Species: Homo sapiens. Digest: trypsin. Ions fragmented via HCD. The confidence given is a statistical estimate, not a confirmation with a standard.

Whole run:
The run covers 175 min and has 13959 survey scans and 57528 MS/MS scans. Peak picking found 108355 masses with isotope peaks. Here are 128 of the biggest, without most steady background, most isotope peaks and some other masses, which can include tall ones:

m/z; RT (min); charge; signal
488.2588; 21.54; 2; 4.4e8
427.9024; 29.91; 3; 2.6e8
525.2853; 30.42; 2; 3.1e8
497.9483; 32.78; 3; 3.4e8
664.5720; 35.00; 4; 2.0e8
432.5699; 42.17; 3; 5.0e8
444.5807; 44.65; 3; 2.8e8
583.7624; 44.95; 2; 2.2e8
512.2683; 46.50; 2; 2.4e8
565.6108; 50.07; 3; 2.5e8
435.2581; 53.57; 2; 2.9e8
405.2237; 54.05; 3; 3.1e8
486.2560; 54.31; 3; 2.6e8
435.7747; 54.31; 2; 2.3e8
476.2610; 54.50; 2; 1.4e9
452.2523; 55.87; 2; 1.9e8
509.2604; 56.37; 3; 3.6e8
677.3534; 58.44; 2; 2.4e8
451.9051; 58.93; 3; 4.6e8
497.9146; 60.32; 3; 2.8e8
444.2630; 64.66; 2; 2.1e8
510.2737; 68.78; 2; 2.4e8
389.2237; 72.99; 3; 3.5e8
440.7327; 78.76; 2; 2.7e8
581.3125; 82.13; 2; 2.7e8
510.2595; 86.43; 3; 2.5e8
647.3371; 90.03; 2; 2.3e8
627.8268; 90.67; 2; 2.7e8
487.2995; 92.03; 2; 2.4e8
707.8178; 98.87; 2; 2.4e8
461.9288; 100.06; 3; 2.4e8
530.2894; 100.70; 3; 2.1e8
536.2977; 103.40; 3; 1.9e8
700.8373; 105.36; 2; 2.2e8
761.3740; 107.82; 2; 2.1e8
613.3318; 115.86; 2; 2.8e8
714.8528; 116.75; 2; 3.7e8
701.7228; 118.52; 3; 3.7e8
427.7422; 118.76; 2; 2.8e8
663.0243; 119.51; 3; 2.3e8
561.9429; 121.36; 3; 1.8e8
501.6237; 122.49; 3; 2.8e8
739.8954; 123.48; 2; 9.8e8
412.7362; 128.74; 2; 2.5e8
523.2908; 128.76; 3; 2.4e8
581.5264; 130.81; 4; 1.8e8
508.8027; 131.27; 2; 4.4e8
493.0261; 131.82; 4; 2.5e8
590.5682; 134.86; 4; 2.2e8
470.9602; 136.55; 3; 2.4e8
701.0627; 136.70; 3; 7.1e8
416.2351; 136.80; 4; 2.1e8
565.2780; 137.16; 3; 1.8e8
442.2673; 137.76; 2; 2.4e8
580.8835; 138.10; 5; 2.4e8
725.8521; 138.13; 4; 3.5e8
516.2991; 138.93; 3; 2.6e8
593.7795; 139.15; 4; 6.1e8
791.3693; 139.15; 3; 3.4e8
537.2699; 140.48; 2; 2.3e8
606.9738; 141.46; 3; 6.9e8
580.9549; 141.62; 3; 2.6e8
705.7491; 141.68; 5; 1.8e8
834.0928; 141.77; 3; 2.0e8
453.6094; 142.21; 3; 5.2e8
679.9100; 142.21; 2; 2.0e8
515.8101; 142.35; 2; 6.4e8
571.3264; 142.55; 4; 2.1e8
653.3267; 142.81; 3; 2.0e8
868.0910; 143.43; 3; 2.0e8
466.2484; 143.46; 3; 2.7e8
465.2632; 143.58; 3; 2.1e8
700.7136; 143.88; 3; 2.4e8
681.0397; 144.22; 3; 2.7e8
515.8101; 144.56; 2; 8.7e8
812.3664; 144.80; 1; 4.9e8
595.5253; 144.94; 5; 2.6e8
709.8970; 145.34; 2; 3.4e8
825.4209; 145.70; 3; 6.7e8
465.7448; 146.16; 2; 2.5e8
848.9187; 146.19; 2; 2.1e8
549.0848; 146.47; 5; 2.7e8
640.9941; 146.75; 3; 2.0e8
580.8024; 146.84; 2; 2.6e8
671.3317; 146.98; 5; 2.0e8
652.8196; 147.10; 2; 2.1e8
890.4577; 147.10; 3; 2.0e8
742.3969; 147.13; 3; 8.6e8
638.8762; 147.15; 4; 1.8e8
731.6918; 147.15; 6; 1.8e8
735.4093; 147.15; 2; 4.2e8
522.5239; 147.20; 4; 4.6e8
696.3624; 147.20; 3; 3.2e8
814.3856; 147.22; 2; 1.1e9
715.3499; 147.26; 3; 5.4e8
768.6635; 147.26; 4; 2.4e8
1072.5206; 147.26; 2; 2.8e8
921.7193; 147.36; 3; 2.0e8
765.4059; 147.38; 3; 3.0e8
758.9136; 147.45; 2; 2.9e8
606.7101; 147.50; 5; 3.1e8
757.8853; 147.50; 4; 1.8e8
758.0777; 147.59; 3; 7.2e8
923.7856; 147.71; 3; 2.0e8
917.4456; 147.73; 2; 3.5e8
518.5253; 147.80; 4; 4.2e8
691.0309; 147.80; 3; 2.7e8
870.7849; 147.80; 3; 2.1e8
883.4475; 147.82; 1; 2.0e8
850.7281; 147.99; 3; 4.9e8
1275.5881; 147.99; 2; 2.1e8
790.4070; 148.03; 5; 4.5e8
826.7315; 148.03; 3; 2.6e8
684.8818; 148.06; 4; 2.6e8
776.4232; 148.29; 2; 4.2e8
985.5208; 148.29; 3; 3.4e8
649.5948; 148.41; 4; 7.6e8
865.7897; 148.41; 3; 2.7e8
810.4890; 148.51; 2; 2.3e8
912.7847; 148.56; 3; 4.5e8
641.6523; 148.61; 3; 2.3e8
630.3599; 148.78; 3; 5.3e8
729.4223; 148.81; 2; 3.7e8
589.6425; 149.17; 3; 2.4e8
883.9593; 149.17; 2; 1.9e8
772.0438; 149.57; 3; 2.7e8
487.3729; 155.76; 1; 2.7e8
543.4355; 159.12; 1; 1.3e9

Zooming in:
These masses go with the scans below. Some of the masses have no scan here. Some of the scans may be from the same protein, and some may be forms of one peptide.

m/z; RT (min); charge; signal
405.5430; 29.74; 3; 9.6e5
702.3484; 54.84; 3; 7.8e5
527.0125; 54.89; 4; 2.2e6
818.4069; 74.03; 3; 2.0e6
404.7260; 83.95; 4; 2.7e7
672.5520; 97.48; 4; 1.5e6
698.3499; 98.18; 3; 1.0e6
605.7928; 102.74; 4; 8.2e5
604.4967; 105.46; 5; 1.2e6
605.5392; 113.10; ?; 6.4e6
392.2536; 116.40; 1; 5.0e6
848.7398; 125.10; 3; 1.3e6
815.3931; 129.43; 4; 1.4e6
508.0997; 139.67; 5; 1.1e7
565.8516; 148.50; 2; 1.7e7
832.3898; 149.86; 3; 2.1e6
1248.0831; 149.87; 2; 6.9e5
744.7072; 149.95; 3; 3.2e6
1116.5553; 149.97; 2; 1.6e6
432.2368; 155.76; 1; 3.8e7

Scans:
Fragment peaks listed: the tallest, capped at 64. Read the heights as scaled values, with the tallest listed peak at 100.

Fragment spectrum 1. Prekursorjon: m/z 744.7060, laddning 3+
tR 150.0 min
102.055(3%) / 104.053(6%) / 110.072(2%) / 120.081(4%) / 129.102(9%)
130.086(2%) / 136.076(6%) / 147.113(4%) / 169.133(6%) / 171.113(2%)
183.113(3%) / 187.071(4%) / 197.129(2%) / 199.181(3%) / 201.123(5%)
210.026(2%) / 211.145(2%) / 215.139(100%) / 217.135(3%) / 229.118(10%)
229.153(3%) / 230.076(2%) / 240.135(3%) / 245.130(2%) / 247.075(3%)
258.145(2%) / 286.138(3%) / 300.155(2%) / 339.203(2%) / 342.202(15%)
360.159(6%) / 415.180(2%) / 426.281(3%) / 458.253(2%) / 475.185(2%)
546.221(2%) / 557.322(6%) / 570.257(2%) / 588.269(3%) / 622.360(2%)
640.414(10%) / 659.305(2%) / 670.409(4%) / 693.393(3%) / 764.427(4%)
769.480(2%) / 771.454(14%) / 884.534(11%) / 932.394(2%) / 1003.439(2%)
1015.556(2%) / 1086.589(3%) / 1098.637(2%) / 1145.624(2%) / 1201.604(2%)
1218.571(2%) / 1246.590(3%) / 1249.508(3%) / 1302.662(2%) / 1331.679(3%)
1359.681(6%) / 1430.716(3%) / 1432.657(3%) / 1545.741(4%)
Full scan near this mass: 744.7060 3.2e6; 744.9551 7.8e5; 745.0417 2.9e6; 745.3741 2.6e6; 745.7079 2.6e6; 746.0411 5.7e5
Potential peptides:
* LDLMDAGTDAMDVLMGRVIPV: 0.99
From: Dynamin-1-like protein (DNM1L, O00429)
Matched peaks: 104.053 [imm(M)], 187.071 [int DA], 197.129 [y2-H2O], 201.123 [a2], 211.145 [int IP], 215.139 [y2], 217.135 [int LM-CO], 229.118 [b2], 245.130 [int LM], 247.075 [int MD], 342.202 [b3], 360.159 [int DLM], 426.281 [int GRVI], 458.253 [int LMGR], 475.185 [int DLMD], 570.257 [b5-H2O], 588.269 [b5], 640.414 [y6], 659.305 [b6], 771.454 [y7], 884.534 [y8], 932.394 [b9], 1003.439 [b10], 1098.637 [y10], 1249.508 [b12]

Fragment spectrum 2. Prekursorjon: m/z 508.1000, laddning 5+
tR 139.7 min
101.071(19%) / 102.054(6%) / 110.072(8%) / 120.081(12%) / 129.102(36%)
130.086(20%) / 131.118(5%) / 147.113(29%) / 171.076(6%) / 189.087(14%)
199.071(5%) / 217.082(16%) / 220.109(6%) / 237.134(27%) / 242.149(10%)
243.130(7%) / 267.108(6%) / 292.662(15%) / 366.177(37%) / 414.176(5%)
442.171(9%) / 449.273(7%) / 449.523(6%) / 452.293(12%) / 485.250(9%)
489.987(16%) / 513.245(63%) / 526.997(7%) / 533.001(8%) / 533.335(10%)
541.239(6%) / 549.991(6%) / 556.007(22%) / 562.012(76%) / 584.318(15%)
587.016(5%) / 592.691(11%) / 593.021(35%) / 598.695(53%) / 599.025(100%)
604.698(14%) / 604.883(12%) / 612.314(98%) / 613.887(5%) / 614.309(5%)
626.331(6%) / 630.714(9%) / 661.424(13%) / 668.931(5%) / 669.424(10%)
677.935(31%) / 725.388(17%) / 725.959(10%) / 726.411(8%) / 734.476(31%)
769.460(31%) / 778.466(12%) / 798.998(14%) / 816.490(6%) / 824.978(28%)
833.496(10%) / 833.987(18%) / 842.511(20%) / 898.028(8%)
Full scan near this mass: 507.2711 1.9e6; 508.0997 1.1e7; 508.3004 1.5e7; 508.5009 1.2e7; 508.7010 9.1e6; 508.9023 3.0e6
Potential peptides: no peptide assigned

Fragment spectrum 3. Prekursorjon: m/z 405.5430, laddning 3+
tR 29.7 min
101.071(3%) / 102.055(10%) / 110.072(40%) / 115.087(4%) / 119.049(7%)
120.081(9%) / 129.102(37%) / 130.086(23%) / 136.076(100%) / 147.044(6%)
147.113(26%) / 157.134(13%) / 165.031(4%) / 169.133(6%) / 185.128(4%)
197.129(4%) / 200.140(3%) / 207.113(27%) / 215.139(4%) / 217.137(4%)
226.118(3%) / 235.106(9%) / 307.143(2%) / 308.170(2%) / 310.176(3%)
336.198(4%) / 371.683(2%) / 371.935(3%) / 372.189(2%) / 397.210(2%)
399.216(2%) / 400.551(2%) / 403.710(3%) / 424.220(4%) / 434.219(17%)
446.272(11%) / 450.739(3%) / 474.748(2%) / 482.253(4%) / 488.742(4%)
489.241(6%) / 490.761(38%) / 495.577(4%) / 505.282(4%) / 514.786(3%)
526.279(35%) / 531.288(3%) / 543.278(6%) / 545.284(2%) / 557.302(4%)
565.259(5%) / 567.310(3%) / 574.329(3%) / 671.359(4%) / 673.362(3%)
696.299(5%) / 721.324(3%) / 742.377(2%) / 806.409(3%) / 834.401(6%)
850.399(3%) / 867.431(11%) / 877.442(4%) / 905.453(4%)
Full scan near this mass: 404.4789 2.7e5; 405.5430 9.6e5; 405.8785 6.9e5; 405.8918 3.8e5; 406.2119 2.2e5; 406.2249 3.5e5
Potential peptides:
* YALGERQSYK: 0.99
From: Leukotriene A-4 hydrolase (LTA4H, P09960)
Matched peaks: 101.071 [imm(Q)], 102.055 [imm(E)], 129.102 [y1-H2O], 130.086 [y1-NH3], 136.076 [imm(Y)], 147.113 [y1], 157.134 [int AL-CO], 185.128 [int AL], 207.113 [a2], 235.106 [b2], 310.176 [y2], 397.210 [y3], 434.219 [y7++], 482.253 [y8-NH3++], 490.761 [y8++], 526.279 [y9++], 850.399 [y7-NH3], 867.431 [y7], 905.453 [b8]

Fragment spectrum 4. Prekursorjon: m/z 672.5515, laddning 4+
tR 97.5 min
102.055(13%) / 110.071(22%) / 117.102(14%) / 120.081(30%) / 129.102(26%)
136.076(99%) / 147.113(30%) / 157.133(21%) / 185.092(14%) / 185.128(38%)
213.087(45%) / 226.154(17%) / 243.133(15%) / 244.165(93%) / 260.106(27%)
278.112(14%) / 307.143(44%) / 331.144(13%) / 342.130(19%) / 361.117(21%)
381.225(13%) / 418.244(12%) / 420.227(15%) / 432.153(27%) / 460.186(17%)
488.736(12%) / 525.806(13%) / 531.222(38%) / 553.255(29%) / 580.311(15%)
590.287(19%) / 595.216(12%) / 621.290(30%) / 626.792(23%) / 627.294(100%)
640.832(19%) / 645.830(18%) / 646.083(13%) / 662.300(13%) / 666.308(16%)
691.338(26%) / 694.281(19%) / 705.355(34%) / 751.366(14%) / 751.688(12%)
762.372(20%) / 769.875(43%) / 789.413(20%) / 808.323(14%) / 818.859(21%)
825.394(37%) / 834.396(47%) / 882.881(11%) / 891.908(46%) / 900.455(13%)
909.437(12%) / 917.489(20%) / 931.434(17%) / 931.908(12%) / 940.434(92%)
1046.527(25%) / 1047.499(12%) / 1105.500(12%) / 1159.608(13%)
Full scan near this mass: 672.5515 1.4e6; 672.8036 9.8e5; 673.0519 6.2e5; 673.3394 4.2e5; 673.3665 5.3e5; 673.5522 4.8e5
Potential peptides:
* VC(+57.02)AEAYNPDEEEDDAESRIIHPK: 0.99
From: cAMP-dependent protein kinase type II-beta regulatory subunit (PRKAR2B, P31323)
Matched peaks: 102.055 [imm(E)], 110.071 [imm(H)], 129.102 [y1-H2O], 136.076 [imm(Y)], 147.113 [y1], 185.092 [int PD-CO], 213.087 [int PD], 226.154 [y2-H2O], 244.165 [y2], 260.106 [b2], 278.112 [int YN], 331.144 [b3], 342.130 [int PDE], 361.117 [int C(+57.02)AE], 381.225 [y3], 432.153 [int C(+57.02)AEA], 460.186 [b4], 525.806 [y9++], 531.222 [b5], 627.294 [y16+++], 640.832 [y11++], 694.281 [b6], 705.355 [y12++], 769.875 [y13++], 808.323 [b7], 825.394 [y14-H2O++], 834.396 [y14++], 891.908 [y15++], 931.434 [y16-H2O++], 940.434 [y16++], 1105.500 [y19-H2O++]

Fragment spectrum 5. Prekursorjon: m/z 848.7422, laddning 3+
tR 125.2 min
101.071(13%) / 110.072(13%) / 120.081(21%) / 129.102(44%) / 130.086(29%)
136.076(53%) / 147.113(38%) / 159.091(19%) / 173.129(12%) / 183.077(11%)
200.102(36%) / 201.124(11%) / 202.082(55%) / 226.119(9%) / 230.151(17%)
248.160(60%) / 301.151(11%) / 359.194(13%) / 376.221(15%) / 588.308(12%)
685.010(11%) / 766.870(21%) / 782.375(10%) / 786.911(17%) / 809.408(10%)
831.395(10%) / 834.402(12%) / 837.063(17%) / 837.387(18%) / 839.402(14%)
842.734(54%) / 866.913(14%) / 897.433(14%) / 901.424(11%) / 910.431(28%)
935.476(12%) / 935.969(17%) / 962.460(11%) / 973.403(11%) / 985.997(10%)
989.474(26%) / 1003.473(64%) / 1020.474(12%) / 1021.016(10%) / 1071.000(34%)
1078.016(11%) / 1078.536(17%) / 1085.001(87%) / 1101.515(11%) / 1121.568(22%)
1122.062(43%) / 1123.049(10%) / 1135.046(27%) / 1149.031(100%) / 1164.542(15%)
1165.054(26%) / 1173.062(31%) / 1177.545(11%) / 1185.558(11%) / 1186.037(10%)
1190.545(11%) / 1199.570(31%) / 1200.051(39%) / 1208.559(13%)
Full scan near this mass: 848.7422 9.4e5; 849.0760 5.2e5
Potential peptides:
* AQYEEIAQRSRAEAESWYQTK: 0.90
From: Keratin, type II cytoskeletal 6A (KRT6A, P02538) (or a close relative), a common contaminant
Matched peaks: 101.071 [imm(Q)], 129.102 [y1-H2O], 130.086 [y1-NH3], 136.076 [imm(Y)], 147.113 [y1], 159.091 [imm(W)], 183.077 [b2-NH3], 200.102 [b2], 230.151 [y2-H2O], 248.160 [y2], 359.194 [y3-NH3], 376.221 [y3], 766.870 [b13++], 782.375 [y19+++], 842.734 [prec-H2O+++], 866.913 [b15++], 897.433 [y15-NH3++], 901.424 [b16-H2O++], 910.431 [b16++], 1003.473 [b17++], 1085.001 [b18++], 1149.031 [b19++], 1164.542 [y19-NH3++], 1165.054 [y19-NH3++ M+1], 1173.062 [y19++], 1190.545 [b20-H2O++], 1199.570 [b20++]

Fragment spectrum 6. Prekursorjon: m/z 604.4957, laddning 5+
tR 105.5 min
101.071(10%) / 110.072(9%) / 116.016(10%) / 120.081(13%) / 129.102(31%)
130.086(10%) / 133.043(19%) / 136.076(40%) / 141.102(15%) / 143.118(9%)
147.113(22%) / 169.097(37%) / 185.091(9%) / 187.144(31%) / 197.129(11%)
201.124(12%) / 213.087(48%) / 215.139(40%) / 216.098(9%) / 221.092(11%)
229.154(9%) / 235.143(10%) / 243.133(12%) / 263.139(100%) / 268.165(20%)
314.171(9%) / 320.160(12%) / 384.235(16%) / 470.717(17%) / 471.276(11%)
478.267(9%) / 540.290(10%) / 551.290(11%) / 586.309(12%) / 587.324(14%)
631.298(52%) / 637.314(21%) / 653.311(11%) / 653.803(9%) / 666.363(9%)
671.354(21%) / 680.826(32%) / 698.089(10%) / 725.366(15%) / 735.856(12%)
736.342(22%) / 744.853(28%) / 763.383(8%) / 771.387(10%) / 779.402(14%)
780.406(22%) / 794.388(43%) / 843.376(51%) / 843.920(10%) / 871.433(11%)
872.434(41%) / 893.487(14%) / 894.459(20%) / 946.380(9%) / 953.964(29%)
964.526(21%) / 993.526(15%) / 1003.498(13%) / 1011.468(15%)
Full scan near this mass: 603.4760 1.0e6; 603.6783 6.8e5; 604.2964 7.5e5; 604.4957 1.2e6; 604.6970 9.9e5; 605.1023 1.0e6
Potential peptides:
* RVQSC(+57.02)PDPAVYGVVQSGDHIGRTC(+57.02)MVK with an M+2 precursor: 0.98
From: (E3-independent) E2 ubiquitin-conjugating enzyme (UBE2O, Q9C0C9)
Matched peaks: 101.071 [imm(Q)], 110.072 [imm(H)], 120.081 [b2-NH3++], 129.102 [y1-H2O], 130.086 [y1-NH3], 133.043 [imm(C(cam))], 136.076 [imm(Y)], 141.102 [int PA-CO], 147.113 [y1], 169.097 [int PA], 185.091 [int PD-CO], 213.087 [int PD], 216.098 [int QS], 221.092 [int YG], 229.154 [y2-NH3], 235.143 [int VY-CO], 263.139 [int VY], 268.165 [int PAV], 320.160 [int VYG], 384.235 [b3], 470.717 [b8++], 551.290 [y9++], 631.298 [b5], 680.826 [y12++], 725.366 [y20+++], 735.856 [y13-H2O++], 736.342 [y13-NH3++], 744.853 [y13++], 843.376 [b7], 843.920 [y15++], 872.434 [b16++], 953.964 [y17++], 1003.498 [y18++], 1011.468 [b9]

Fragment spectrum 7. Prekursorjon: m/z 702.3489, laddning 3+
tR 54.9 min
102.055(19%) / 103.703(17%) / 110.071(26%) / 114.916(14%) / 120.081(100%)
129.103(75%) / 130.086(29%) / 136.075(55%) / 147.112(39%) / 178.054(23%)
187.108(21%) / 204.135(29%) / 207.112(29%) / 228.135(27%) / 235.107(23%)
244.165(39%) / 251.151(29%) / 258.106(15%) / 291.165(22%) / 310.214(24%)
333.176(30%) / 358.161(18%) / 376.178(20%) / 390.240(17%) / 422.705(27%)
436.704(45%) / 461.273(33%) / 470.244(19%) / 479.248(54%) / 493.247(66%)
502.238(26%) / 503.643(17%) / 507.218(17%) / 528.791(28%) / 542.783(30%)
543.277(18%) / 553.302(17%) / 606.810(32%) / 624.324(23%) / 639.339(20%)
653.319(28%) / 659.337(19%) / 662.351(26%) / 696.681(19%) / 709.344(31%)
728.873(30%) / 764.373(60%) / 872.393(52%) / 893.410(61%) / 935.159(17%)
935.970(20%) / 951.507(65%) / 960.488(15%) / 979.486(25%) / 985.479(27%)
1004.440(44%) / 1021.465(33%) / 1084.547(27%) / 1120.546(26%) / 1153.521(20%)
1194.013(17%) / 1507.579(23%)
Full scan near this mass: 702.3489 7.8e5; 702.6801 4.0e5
Potential peptides:
* FSVTHHYLVQESTDKEGK: 0.99
From: Rab3 GTPase-activating protein catalytic subunit (RAB3GAP1, Q15042)
Matched peaks: 102.055 [imm(E)], 110.071 [imm(H)], 120.081 [imm(F)], 129.103 [y1-H2O], 130.086 [y1-NH3], 136.075 [imm(Y)], 147.112 [y1], 187.108 [y2-NH3], 204.135 [y2], 207.112 [a2], 228.135 [int VQ], 235.107 [b2], 258.106 [int QE], 333.176 [y3], 436.704 [b7++], 461.273 [y4], 493.247 [b8++], 502.238 [y9-H2O++], 542.783 [b9++], 606.810 [b10++], 653.319 [y17+++], 659.337 [y6-H2O], 696.681 [prec-NH3+++], 709.344 [b6], 764.373 [y7], 872.393 [b7], 893.410 [y8], 935.970 [y16++], 979.486 [y17++], 985.479 [b8], 1004.440 [y9-NH3], 1021.465 [y9], 1084.547 [b9], 1120.546 [y10]

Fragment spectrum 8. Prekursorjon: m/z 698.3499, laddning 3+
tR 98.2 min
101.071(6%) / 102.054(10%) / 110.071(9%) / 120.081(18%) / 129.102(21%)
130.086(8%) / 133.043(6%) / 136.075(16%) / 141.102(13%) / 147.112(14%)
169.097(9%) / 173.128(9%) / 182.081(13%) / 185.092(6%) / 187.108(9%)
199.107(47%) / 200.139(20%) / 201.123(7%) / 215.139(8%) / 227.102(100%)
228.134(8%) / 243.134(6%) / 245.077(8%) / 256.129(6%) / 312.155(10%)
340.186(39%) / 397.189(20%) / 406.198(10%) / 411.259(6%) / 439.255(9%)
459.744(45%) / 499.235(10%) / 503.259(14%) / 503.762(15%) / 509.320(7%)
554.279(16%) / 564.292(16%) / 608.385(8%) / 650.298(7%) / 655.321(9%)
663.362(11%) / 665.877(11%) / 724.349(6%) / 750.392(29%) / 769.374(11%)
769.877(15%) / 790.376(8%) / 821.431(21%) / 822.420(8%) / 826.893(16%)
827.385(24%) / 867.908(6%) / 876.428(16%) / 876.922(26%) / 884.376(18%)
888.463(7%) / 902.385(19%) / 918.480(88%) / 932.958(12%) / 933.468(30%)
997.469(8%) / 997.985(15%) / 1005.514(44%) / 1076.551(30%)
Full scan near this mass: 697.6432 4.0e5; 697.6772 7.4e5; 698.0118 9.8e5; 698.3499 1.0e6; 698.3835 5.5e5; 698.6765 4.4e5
Potential peptides:
* PEIVDTC(+57.02)SLASPASVC(+57.02)RTK with an M+2 precursor: 0.99
From: Leukotriene A-4 hydrolase (LTA4H, P09960)
Matched peaks: 102.054 [imm(E)], 129.102 [y1-H2O], 130.086 [y1-NH3], 133.043 [imm(C(cam))], 141.102 [int PA-CO], 147.112 [y1], 169.097 [int PA], 173.128 [int SL-CO], 185.092 [int SP], 187.108 [int SV], 199.107 [a2], 201.123 [int SL], 215.139 [int EI-CO], 227.102 [b2], 243.134 [int EI], 256.129 [int ASP], 340.186 [b3], 411.259 [a4], 439.255 [b4], 459.744 [y8++], 503.259 [y9++], 503.762 [y9++ M+1], 554.279 [b5], 564.292 [y4], 655.321 [b6], 663.362 [y5], 750.392 [y6], 769.374 [y14++], 769.877 [y14++ M+1], 821.431 [y7], 826.893 [y15++], 867.908 [y16-NH3++], 876.428 [y16++], 876.922 [y16++ M+1], 884.376 [b8-H2O], 902.385 [b8], 918.480 [y8], 932.958 [y17++], 933.468 [y17++ M+1], 1005.514 [y9], 1076.551 [y10]

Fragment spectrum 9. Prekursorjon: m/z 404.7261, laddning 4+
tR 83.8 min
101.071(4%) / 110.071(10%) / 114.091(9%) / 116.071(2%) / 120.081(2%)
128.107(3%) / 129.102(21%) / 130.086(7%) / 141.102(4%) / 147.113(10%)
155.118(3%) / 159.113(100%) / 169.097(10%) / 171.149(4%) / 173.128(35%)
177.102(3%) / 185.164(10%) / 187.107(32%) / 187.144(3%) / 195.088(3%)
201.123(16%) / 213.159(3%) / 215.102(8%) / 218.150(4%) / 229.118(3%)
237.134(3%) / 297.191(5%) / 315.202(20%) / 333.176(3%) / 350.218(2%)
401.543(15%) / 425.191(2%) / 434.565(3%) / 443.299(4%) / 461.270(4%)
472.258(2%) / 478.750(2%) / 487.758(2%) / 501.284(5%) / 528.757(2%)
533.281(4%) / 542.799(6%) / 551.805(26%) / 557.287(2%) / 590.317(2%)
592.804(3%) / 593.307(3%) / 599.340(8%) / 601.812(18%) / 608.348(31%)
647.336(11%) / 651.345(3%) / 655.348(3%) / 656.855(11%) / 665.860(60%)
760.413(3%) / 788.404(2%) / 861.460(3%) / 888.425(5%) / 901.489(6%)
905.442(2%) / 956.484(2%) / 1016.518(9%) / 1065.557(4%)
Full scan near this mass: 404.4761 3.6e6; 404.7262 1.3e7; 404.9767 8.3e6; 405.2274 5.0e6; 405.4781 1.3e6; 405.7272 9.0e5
Potential peptides: unknown
Several fragments fit a peptide of similar m/z: TVIVHGFTLGEKGEK [z=4] - 147.113 [y1], 201.123 [b2], 333.176 [y3], 461.270 [y4], 590.317 [y5], 647.336 [y6], 1065.557 [y10]

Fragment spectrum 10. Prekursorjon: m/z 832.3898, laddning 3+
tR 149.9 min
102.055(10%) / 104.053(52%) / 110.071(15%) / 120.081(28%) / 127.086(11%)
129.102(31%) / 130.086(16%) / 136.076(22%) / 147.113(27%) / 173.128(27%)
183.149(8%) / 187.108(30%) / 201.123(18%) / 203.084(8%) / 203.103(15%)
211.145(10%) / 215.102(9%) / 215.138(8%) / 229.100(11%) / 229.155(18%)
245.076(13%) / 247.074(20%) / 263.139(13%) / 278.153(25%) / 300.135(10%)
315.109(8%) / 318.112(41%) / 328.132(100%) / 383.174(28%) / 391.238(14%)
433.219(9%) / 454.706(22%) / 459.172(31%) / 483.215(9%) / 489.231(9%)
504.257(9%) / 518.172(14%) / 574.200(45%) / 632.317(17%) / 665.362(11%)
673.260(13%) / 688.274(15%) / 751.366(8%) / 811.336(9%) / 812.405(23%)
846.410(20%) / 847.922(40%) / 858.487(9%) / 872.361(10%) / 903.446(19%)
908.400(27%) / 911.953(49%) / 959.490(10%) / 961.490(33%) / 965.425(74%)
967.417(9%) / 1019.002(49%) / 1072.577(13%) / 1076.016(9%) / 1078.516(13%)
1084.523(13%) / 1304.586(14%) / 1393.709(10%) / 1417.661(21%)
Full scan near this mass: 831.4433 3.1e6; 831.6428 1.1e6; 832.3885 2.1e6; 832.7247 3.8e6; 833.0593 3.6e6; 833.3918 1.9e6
Potential peptides:
* C(+39.99)LAMDVQAFERLLGPC(+57.02)MEIMK: 0.70
* anything else: 0.30
From: cAMP-dependent protein kinase type II-beta regulatory subunit (PRKAR2B, P31323), if the peptide is right
Matched peaks: 102.055 [imm(E)], 104.053 [imm(M)], 120.081 [imm(F)], 129.102 [y1-H2O], 130.086 [y1-NH3], 147.113 [y1], 187.108 [int DV-CO], 203.084 [int AM], 215.102 [int DV], 229.100 [a2], 247.074 [int MD], 278.153 [y2], 300.135 [a3], 318.112 [int AMD], 328.132 [b3], 391.238 [y3], 433.219 [int FER], 454.706 [y7++], 459.172 [b4], 483.215 [y8++], 504.257 [int AFER], 518.172 [int PC(+57.02)ME], 574.200 [b5], 673.260 [b6], 812.405 [y13++], 847.922 [y14++], 872.361 [b8], 903.446 [y15-NH3++], 908.400 [y7], 911.953 [y15++], 961.490 [y16++], 965.425 [y8], 1019.002 [y17++], 1076.016 [y18-NH3++], 1078.516 [y9], 1084.523 [y18++], 1304.586 [b11], 1417.661 [b12]

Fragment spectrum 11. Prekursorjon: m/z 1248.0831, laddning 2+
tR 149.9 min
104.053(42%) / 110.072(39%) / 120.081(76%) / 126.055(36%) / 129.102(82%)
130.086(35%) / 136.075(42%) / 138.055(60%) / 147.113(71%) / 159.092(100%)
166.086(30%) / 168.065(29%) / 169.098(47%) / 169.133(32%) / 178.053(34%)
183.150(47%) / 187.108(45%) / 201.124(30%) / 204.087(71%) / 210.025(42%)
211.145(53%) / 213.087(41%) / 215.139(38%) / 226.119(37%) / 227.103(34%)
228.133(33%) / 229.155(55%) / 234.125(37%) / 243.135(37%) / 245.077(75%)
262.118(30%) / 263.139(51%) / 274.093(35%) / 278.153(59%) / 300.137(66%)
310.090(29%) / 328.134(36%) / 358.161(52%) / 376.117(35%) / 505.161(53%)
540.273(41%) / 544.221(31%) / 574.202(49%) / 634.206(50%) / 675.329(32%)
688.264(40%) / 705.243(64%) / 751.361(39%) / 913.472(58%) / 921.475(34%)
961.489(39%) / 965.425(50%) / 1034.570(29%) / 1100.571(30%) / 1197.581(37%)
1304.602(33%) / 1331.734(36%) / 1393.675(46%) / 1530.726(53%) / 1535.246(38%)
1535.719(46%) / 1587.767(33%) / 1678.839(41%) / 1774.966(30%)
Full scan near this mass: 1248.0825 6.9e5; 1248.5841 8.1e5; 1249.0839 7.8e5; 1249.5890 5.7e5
Potential peptides:
* C(+39.99)LAMDVQAFERLLGPC(+57.02)MEIMK: 0.40
* anything else: 0.60
From: cAMP-dependent protein kinase type II-beta regulatory subunit (PRKAR2B, P31323), if the peptide is right
Matched peaks: 104.053 [imm(M)], 120.081 [imm(F)], 129.102 [y1-H2O], 130.086 [y1-NH3], 147.113 [y1], 278.153 [y2], 300.137 [a3], 328.134 [b3], 574.202 [b5], 961.489 [y16++], 965.425 [y8], 1587.767 [b14]

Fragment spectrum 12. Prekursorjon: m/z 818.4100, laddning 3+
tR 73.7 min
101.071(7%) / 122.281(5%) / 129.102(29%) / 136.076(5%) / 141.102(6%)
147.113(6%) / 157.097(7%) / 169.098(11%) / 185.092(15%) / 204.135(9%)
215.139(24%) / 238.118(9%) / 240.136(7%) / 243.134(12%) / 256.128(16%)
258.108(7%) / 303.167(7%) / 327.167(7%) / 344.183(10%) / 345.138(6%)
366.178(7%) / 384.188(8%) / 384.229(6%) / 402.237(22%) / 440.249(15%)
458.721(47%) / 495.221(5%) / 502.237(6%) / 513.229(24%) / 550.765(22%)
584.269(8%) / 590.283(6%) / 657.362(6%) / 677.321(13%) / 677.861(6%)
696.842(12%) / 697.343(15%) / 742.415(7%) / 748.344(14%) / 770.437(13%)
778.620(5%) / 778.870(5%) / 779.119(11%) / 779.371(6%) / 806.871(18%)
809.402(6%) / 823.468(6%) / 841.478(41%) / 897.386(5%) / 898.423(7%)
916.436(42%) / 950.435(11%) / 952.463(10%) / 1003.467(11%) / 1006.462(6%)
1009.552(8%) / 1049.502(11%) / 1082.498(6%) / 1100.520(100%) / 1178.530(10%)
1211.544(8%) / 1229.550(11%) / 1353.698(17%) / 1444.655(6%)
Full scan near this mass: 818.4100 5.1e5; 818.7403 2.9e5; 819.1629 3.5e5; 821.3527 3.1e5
Potential peptides:
* SSKVPSALAPASQEPSPAASAEADGK: 0.99
From: Dynamin-1-like protein (DNM1L, O00429)
Matched peaks: 101.071 [imm(Q)], 129.102 [y1-H2O], 141.102 [int AP-CO], 147.113 [y1], 157.097 [int PS-CO], 169.098 [int AP], 185.092 [int PS], 204.135 [y2], 238.118 [int PSA-H2O], 240.136 [int APA], 256.128 [int PSA], 258.108 [int QE], 303.167 [b3], 327.167 [int APAS], 345.138 [int SQE], 384.188 [int PASQ], 384.229 [b4-H2O], 402.237 [b4], 440.249 [int PSALA], 458.721 [y10++], 502.237 [y11++], 513.229 [int PASQE], 550.765 [y12++], 590.283 [y6], 657.362 [b7], 677.321 [y7], 748.344 [y8], 770.437 [b8], 806.871 [y17++], 809.402 [b17-NH3++], 823.468 [b9-H2O], 841.478 [b9], 898.423 [y10-H2O], 916.436 [y10], 1003.467 [y11], 1009.552 [b11], 1082.498 [y12-H2O], 1100.520 [y12], 1211.544 [y13-H2O], 1229.550 [y13], 1353.698 [b14], 1444.655 [y15]

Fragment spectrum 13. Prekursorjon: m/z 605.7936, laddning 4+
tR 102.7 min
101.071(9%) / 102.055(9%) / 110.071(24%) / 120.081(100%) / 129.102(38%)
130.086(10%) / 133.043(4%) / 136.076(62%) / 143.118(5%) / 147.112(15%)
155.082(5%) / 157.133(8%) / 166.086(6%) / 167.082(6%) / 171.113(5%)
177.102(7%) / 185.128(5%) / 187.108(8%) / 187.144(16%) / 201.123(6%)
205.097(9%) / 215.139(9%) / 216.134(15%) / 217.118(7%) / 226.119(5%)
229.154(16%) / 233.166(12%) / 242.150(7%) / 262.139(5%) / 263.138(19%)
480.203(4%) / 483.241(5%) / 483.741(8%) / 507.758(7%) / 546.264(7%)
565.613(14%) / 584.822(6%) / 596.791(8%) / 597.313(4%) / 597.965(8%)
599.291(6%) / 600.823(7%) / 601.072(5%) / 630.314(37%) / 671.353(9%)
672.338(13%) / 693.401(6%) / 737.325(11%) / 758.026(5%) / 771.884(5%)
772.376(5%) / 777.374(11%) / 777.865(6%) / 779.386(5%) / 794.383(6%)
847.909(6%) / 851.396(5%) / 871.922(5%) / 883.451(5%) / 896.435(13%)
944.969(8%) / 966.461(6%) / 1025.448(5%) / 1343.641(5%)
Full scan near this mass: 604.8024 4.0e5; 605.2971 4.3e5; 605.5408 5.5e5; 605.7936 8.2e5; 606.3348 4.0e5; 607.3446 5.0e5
Potential peptides:
* FGYYPPHVDPEYAGRASLHDK with an M+1 precursor: 0.90
From: Protein turtle homolog B (IGSF9B, Q9UPX0)
Matched peaks: 102.055 [imm(E)], 110.071 [imm(H)], 120.081 [imm(F)], 129.102 [y1-H2O], 130.086 [y1-NH3], 136.076 [imm(Y)], 147.112 [y1], 177.102 [a2], 201.123 [int SL], 205.097 [b2], 262.139 [y2], 546.264 [int PPHVD], 565.613 [y15+++], 597.965 [y16+++], 630.314 [y17+++], 672.338 [y12++], 758.026 [y20+++], 779.386 [y14++], 847.909 [y15++], 896.435 [y16++], 944.969 [y17++]

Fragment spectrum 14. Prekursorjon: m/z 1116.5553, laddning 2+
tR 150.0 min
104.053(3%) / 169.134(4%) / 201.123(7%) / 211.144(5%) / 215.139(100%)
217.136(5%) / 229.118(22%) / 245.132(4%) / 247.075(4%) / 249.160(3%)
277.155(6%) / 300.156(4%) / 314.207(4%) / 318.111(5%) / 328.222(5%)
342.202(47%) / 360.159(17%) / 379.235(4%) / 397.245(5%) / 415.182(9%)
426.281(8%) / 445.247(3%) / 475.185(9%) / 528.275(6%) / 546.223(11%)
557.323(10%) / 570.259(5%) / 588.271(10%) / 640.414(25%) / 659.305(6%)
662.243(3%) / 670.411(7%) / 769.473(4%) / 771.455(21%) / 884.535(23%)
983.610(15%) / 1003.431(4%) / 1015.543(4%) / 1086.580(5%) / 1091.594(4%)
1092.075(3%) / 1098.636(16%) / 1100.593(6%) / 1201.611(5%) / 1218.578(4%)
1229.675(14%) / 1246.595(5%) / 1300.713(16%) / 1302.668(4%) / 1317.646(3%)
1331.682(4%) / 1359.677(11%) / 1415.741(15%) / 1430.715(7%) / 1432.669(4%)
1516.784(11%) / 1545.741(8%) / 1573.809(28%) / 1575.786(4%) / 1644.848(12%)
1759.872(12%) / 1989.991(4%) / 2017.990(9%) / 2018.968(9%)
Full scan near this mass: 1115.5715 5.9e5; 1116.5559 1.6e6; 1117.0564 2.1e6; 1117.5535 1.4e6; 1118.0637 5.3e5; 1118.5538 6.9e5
The same neutral mass as scan 1, at another charge and at about the same time. Shared peaks include scan 1's b3, b5, b6, y2, y6, y7, y8 and y10.
Potential peptides:
* LDLMDAGTDAMDVLMGRVIPV: 0.99
From: Dynamin-1-like protein (DNM1L, O00429)
Matched peaks: 104.053 [imm(M)], 201.123 [a2], 211.144 [int IP], 215.139 [y2], 217.136 [int LM-CO], 229.118 [b2], 245.132 [int LM], 247.075 [int MD], 314.207 [a3], 318.111 [int MDA], 328.222 [y3], 342.202 [b3], 360.159 [int DLM], 426.281 [int GRVI], 475.185 [int DLMD], 570.259 [b5-H2O], 588.271 [b5], 640.414 [y6], 659.305 [b6], 771.455 [y7], 884.535 [y8], 983.610 [y9], 1098.636 [y10], 1229.675 [y11], 1300.713 [y12], 1415.741 [y13], 1516.784 [y14], 1573.809 [y15], 1644.848 [y16], 1759.872 [y17], 1989.991 [a19], 2017.990 [b19]

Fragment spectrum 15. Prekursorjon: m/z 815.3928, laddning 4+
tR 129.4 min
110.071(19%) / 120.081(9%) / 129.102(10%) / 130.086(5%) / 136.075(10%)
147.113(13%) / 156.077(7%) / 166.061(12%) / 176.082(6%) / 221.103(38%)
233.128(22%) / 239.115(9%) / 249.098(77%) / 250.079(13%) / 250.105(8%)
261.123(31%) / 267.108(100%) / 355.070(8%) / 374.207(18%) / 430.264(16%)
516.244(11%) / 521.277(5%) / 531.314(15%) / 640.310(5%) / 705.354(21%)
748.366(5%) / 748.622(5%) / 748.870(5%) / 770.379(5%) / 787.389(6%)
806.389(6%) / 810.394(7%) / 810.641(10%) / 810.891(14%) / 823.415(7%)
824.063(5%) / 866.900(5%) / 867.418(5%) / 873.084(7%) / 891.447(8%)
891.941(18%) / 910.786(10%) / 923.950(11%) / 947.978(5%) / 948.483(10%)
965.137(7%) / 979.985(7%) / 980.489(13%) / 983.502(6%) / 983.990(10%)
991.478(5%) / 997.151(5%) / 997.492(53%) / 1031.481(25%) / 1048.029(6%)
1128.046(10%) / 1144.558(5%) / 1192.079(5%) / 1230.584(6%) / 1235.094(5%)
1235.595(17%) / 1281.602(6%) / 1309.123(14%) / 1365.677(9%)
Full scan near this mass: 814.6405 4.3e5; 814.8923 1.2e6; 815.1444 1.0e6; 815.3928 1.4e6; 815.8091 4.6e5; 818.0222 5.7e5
Potential peptides:
* EHPYLFSQC(+57.02)Q(+0.98)AIHC(+57.02)RAILPC(+57.02)QDTPSVK with an M+2 precursor: 0.75
* EHPYLFSQC(+57.02)QAIHC(+57.02)RAILPC(+57.02)QDTPSVK with an M+3 precursor: 0.10
* anything else: 0.15
The extra dalton could be deamidation or an isotope peak.
From: Leukotriene A-4 hydrolase (LTA4H, P09960)
Matched peaks, taking the likeliest candidate: 110.071 [imm(H)], 120.081 [imm(F)], 129.102 [y1-H2O], 130.086 [y1-NH3], 136.075 [imm(Y)], 147.113 [y1], 233.128 [int PY-CO], 239.115 [a2], 249.098 [b2-H2O], 261.123 [int PY], 267.108 [b2], 374.207 [int PYL], 430.264 [y4], 516.244 [y9++], 521.277 [int PYLF], 531.314 [y5], 640.310 [b5], 748.366 [y25++++], 748.622 [y25++++ M+1], 748.870 [y25++++ M+2], 787.389 [b6], 810.394 [prec-H2O++++], 810.641 [prec-NH3++++], 810.891 [prec-NH3++++ M+1], 824.063 [y21+++], 873.084 [y22+++], 891.447 [y15++], 891.941 [y15++ M+1], 910.786 [y23+++], 947.978 [y16++], 948.483 [y16++ M+1], 965.137 [y24+++], 983.502 [y17++], 997.492 [y25+++], 1031.481 [y9], 1048.029 [y18++], 1128.046 [y19++], 1144.558 [y10], 1192.079 [y20++], 1235.595 [y21++], 1309.123 [y22++], 1365.677 [y23++]

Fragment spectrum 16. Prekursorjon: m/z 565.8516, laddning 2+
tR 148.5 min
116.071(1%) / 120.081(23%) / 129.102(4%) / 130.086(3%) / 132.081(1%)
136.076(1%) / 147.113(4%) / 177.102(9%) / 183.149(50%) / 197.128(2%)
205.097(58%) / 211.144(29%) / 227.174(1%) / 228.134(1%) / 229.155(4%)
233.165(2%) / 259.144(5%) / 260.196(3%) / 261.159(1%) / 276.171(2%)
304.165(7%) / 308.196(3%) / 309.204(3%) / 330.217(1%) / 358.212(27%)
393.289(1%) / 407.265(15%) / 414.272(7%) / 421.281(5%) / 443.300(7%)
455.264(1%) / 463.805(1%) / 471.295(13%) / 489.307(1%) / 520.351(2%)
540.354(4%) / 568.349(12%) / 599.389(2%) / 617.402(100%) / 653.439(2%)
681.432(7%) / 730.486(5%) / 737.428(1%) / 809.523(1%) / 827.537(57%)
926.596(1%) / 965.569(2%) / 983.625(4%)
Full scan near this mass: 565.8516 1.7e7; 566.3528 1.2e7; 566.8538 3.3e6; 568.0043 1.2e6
Potential peptides:
* FGVPIPIFIK: 0.99
From: Protein turtle homolog B (IGSF9B, Q9UPX0)
Matched peaks: 120.081 [imm(F)], 129.102 [y1-H2O], 130.086 [y1-NH3], 147.113 [y1], 177.102 [a2], 183.149 [int PI-CO], 197.128 [int VP], 205.097 [b2], 211.144 [int PI], 233.165 [int IF-CO], 260.196 [y2], 261.159 [int IF], 276.171 [a3], 304.165 [b3], 308.196 [int PIP], 309.204 [y5++], 358.212 [int PIF], 407.265 [y3], 414.272 [y7++], 421.281 [int PIPI], 463.805 [y8++], 471.295 [int IPIF], 520.351 [y4], 568.349 [int PIPIF], 617.402 [y5], 681.432 [int PIPIFI], 730.486 [y6], 827.537 [y7], 983.625 [y9]

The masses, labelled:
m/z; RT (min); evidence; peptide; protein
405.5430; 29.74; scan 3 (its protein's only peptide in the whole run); YALGERQSYK; LTA4H (rests on one peptide)
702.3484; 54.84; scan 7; FSVTHHYLVQESTDKEGK; RAB3GAP1
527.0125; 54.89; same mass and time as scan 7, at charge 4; FSVTHHYLVQESTDKEGK; RAB3GAP1
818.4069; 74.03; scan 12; SSKVPSALAPASQEPSPAASAEADGK; DNM1L
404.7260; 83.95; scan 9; no label; -
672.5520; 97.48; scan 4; VC(+57.02)AEAYNPDEEEDDAESRIIHPK; PRKAR2B
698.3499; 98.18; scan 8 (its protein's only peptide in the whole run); PEIVDTC(+57.02)SLASPASVC(+57.02)RTK with an M+2 precursor; LTA4H (rests on one peptide)
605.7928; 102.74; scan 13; FGYYPPHVDPEYAGRASLHDK with an M+1 precursor; IGSF9B
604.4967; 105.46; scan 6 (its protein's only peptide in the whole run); RVQSC(+57.02)PDPAVYGVVQSGDHIGRTC(+57.02)MVK with an M+2 precursor; UBE2O (rests on one peptide)
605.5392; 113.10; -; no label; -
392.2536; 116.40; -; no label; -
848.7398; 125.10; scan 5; AQYEEIAQRSRAEAESWYQTK; KRT6A (or a close relative), a contaminant
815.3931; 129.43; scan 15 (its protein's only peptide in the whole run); EHPYLFSQC(+57.02)Q(+0.98)AIHC(+57.02)RAILPC(+57.02)QDTPSVK with an M+2 precursor (uncertain); LTA4H (rests on one peptide)
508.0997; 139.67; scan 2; no label; -
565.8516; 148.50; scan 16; FGVPIPIFIK; IGSF9B
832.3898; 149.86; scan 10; C(+39.99)LAMDVQAFERLLGPC(+57.02)MEIMK (uncertain); PRKAR2B, if the peptide is right
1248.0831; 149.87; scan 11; C(+39.99)LAMDVQAFERLLGPC(+57.02)MEIMK (only a guess); PRKAR2B, if the peptide is right
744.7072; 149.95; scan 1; LDLMDAGTDAMDVLMGRVIPV; DNM1L
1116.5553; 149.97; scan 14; LDLMDAGTDAMDVLMGRVIPV; DNM1L
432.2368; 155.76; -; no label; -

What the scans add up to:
- Scans 1, 12 and 14: 2 peptides of Dynamin-1-like protein (DNM1L, O00429). These scans cover residues 217-237 and 533-558 of its 736 residues.
- Scans 3, 8 and 15: 3 peptides of Leukotriene A-4 hydrolase (LTA4H, P09960). These scans cover residues 2-20, 74-83 and 128-154 of its 611 residues.
- Scans 13 and 16: 2 peptides of Protein turtle homolog B (IGSF9B, Q9UPX0). These scans cover residues 65-95 of its 1349 residues.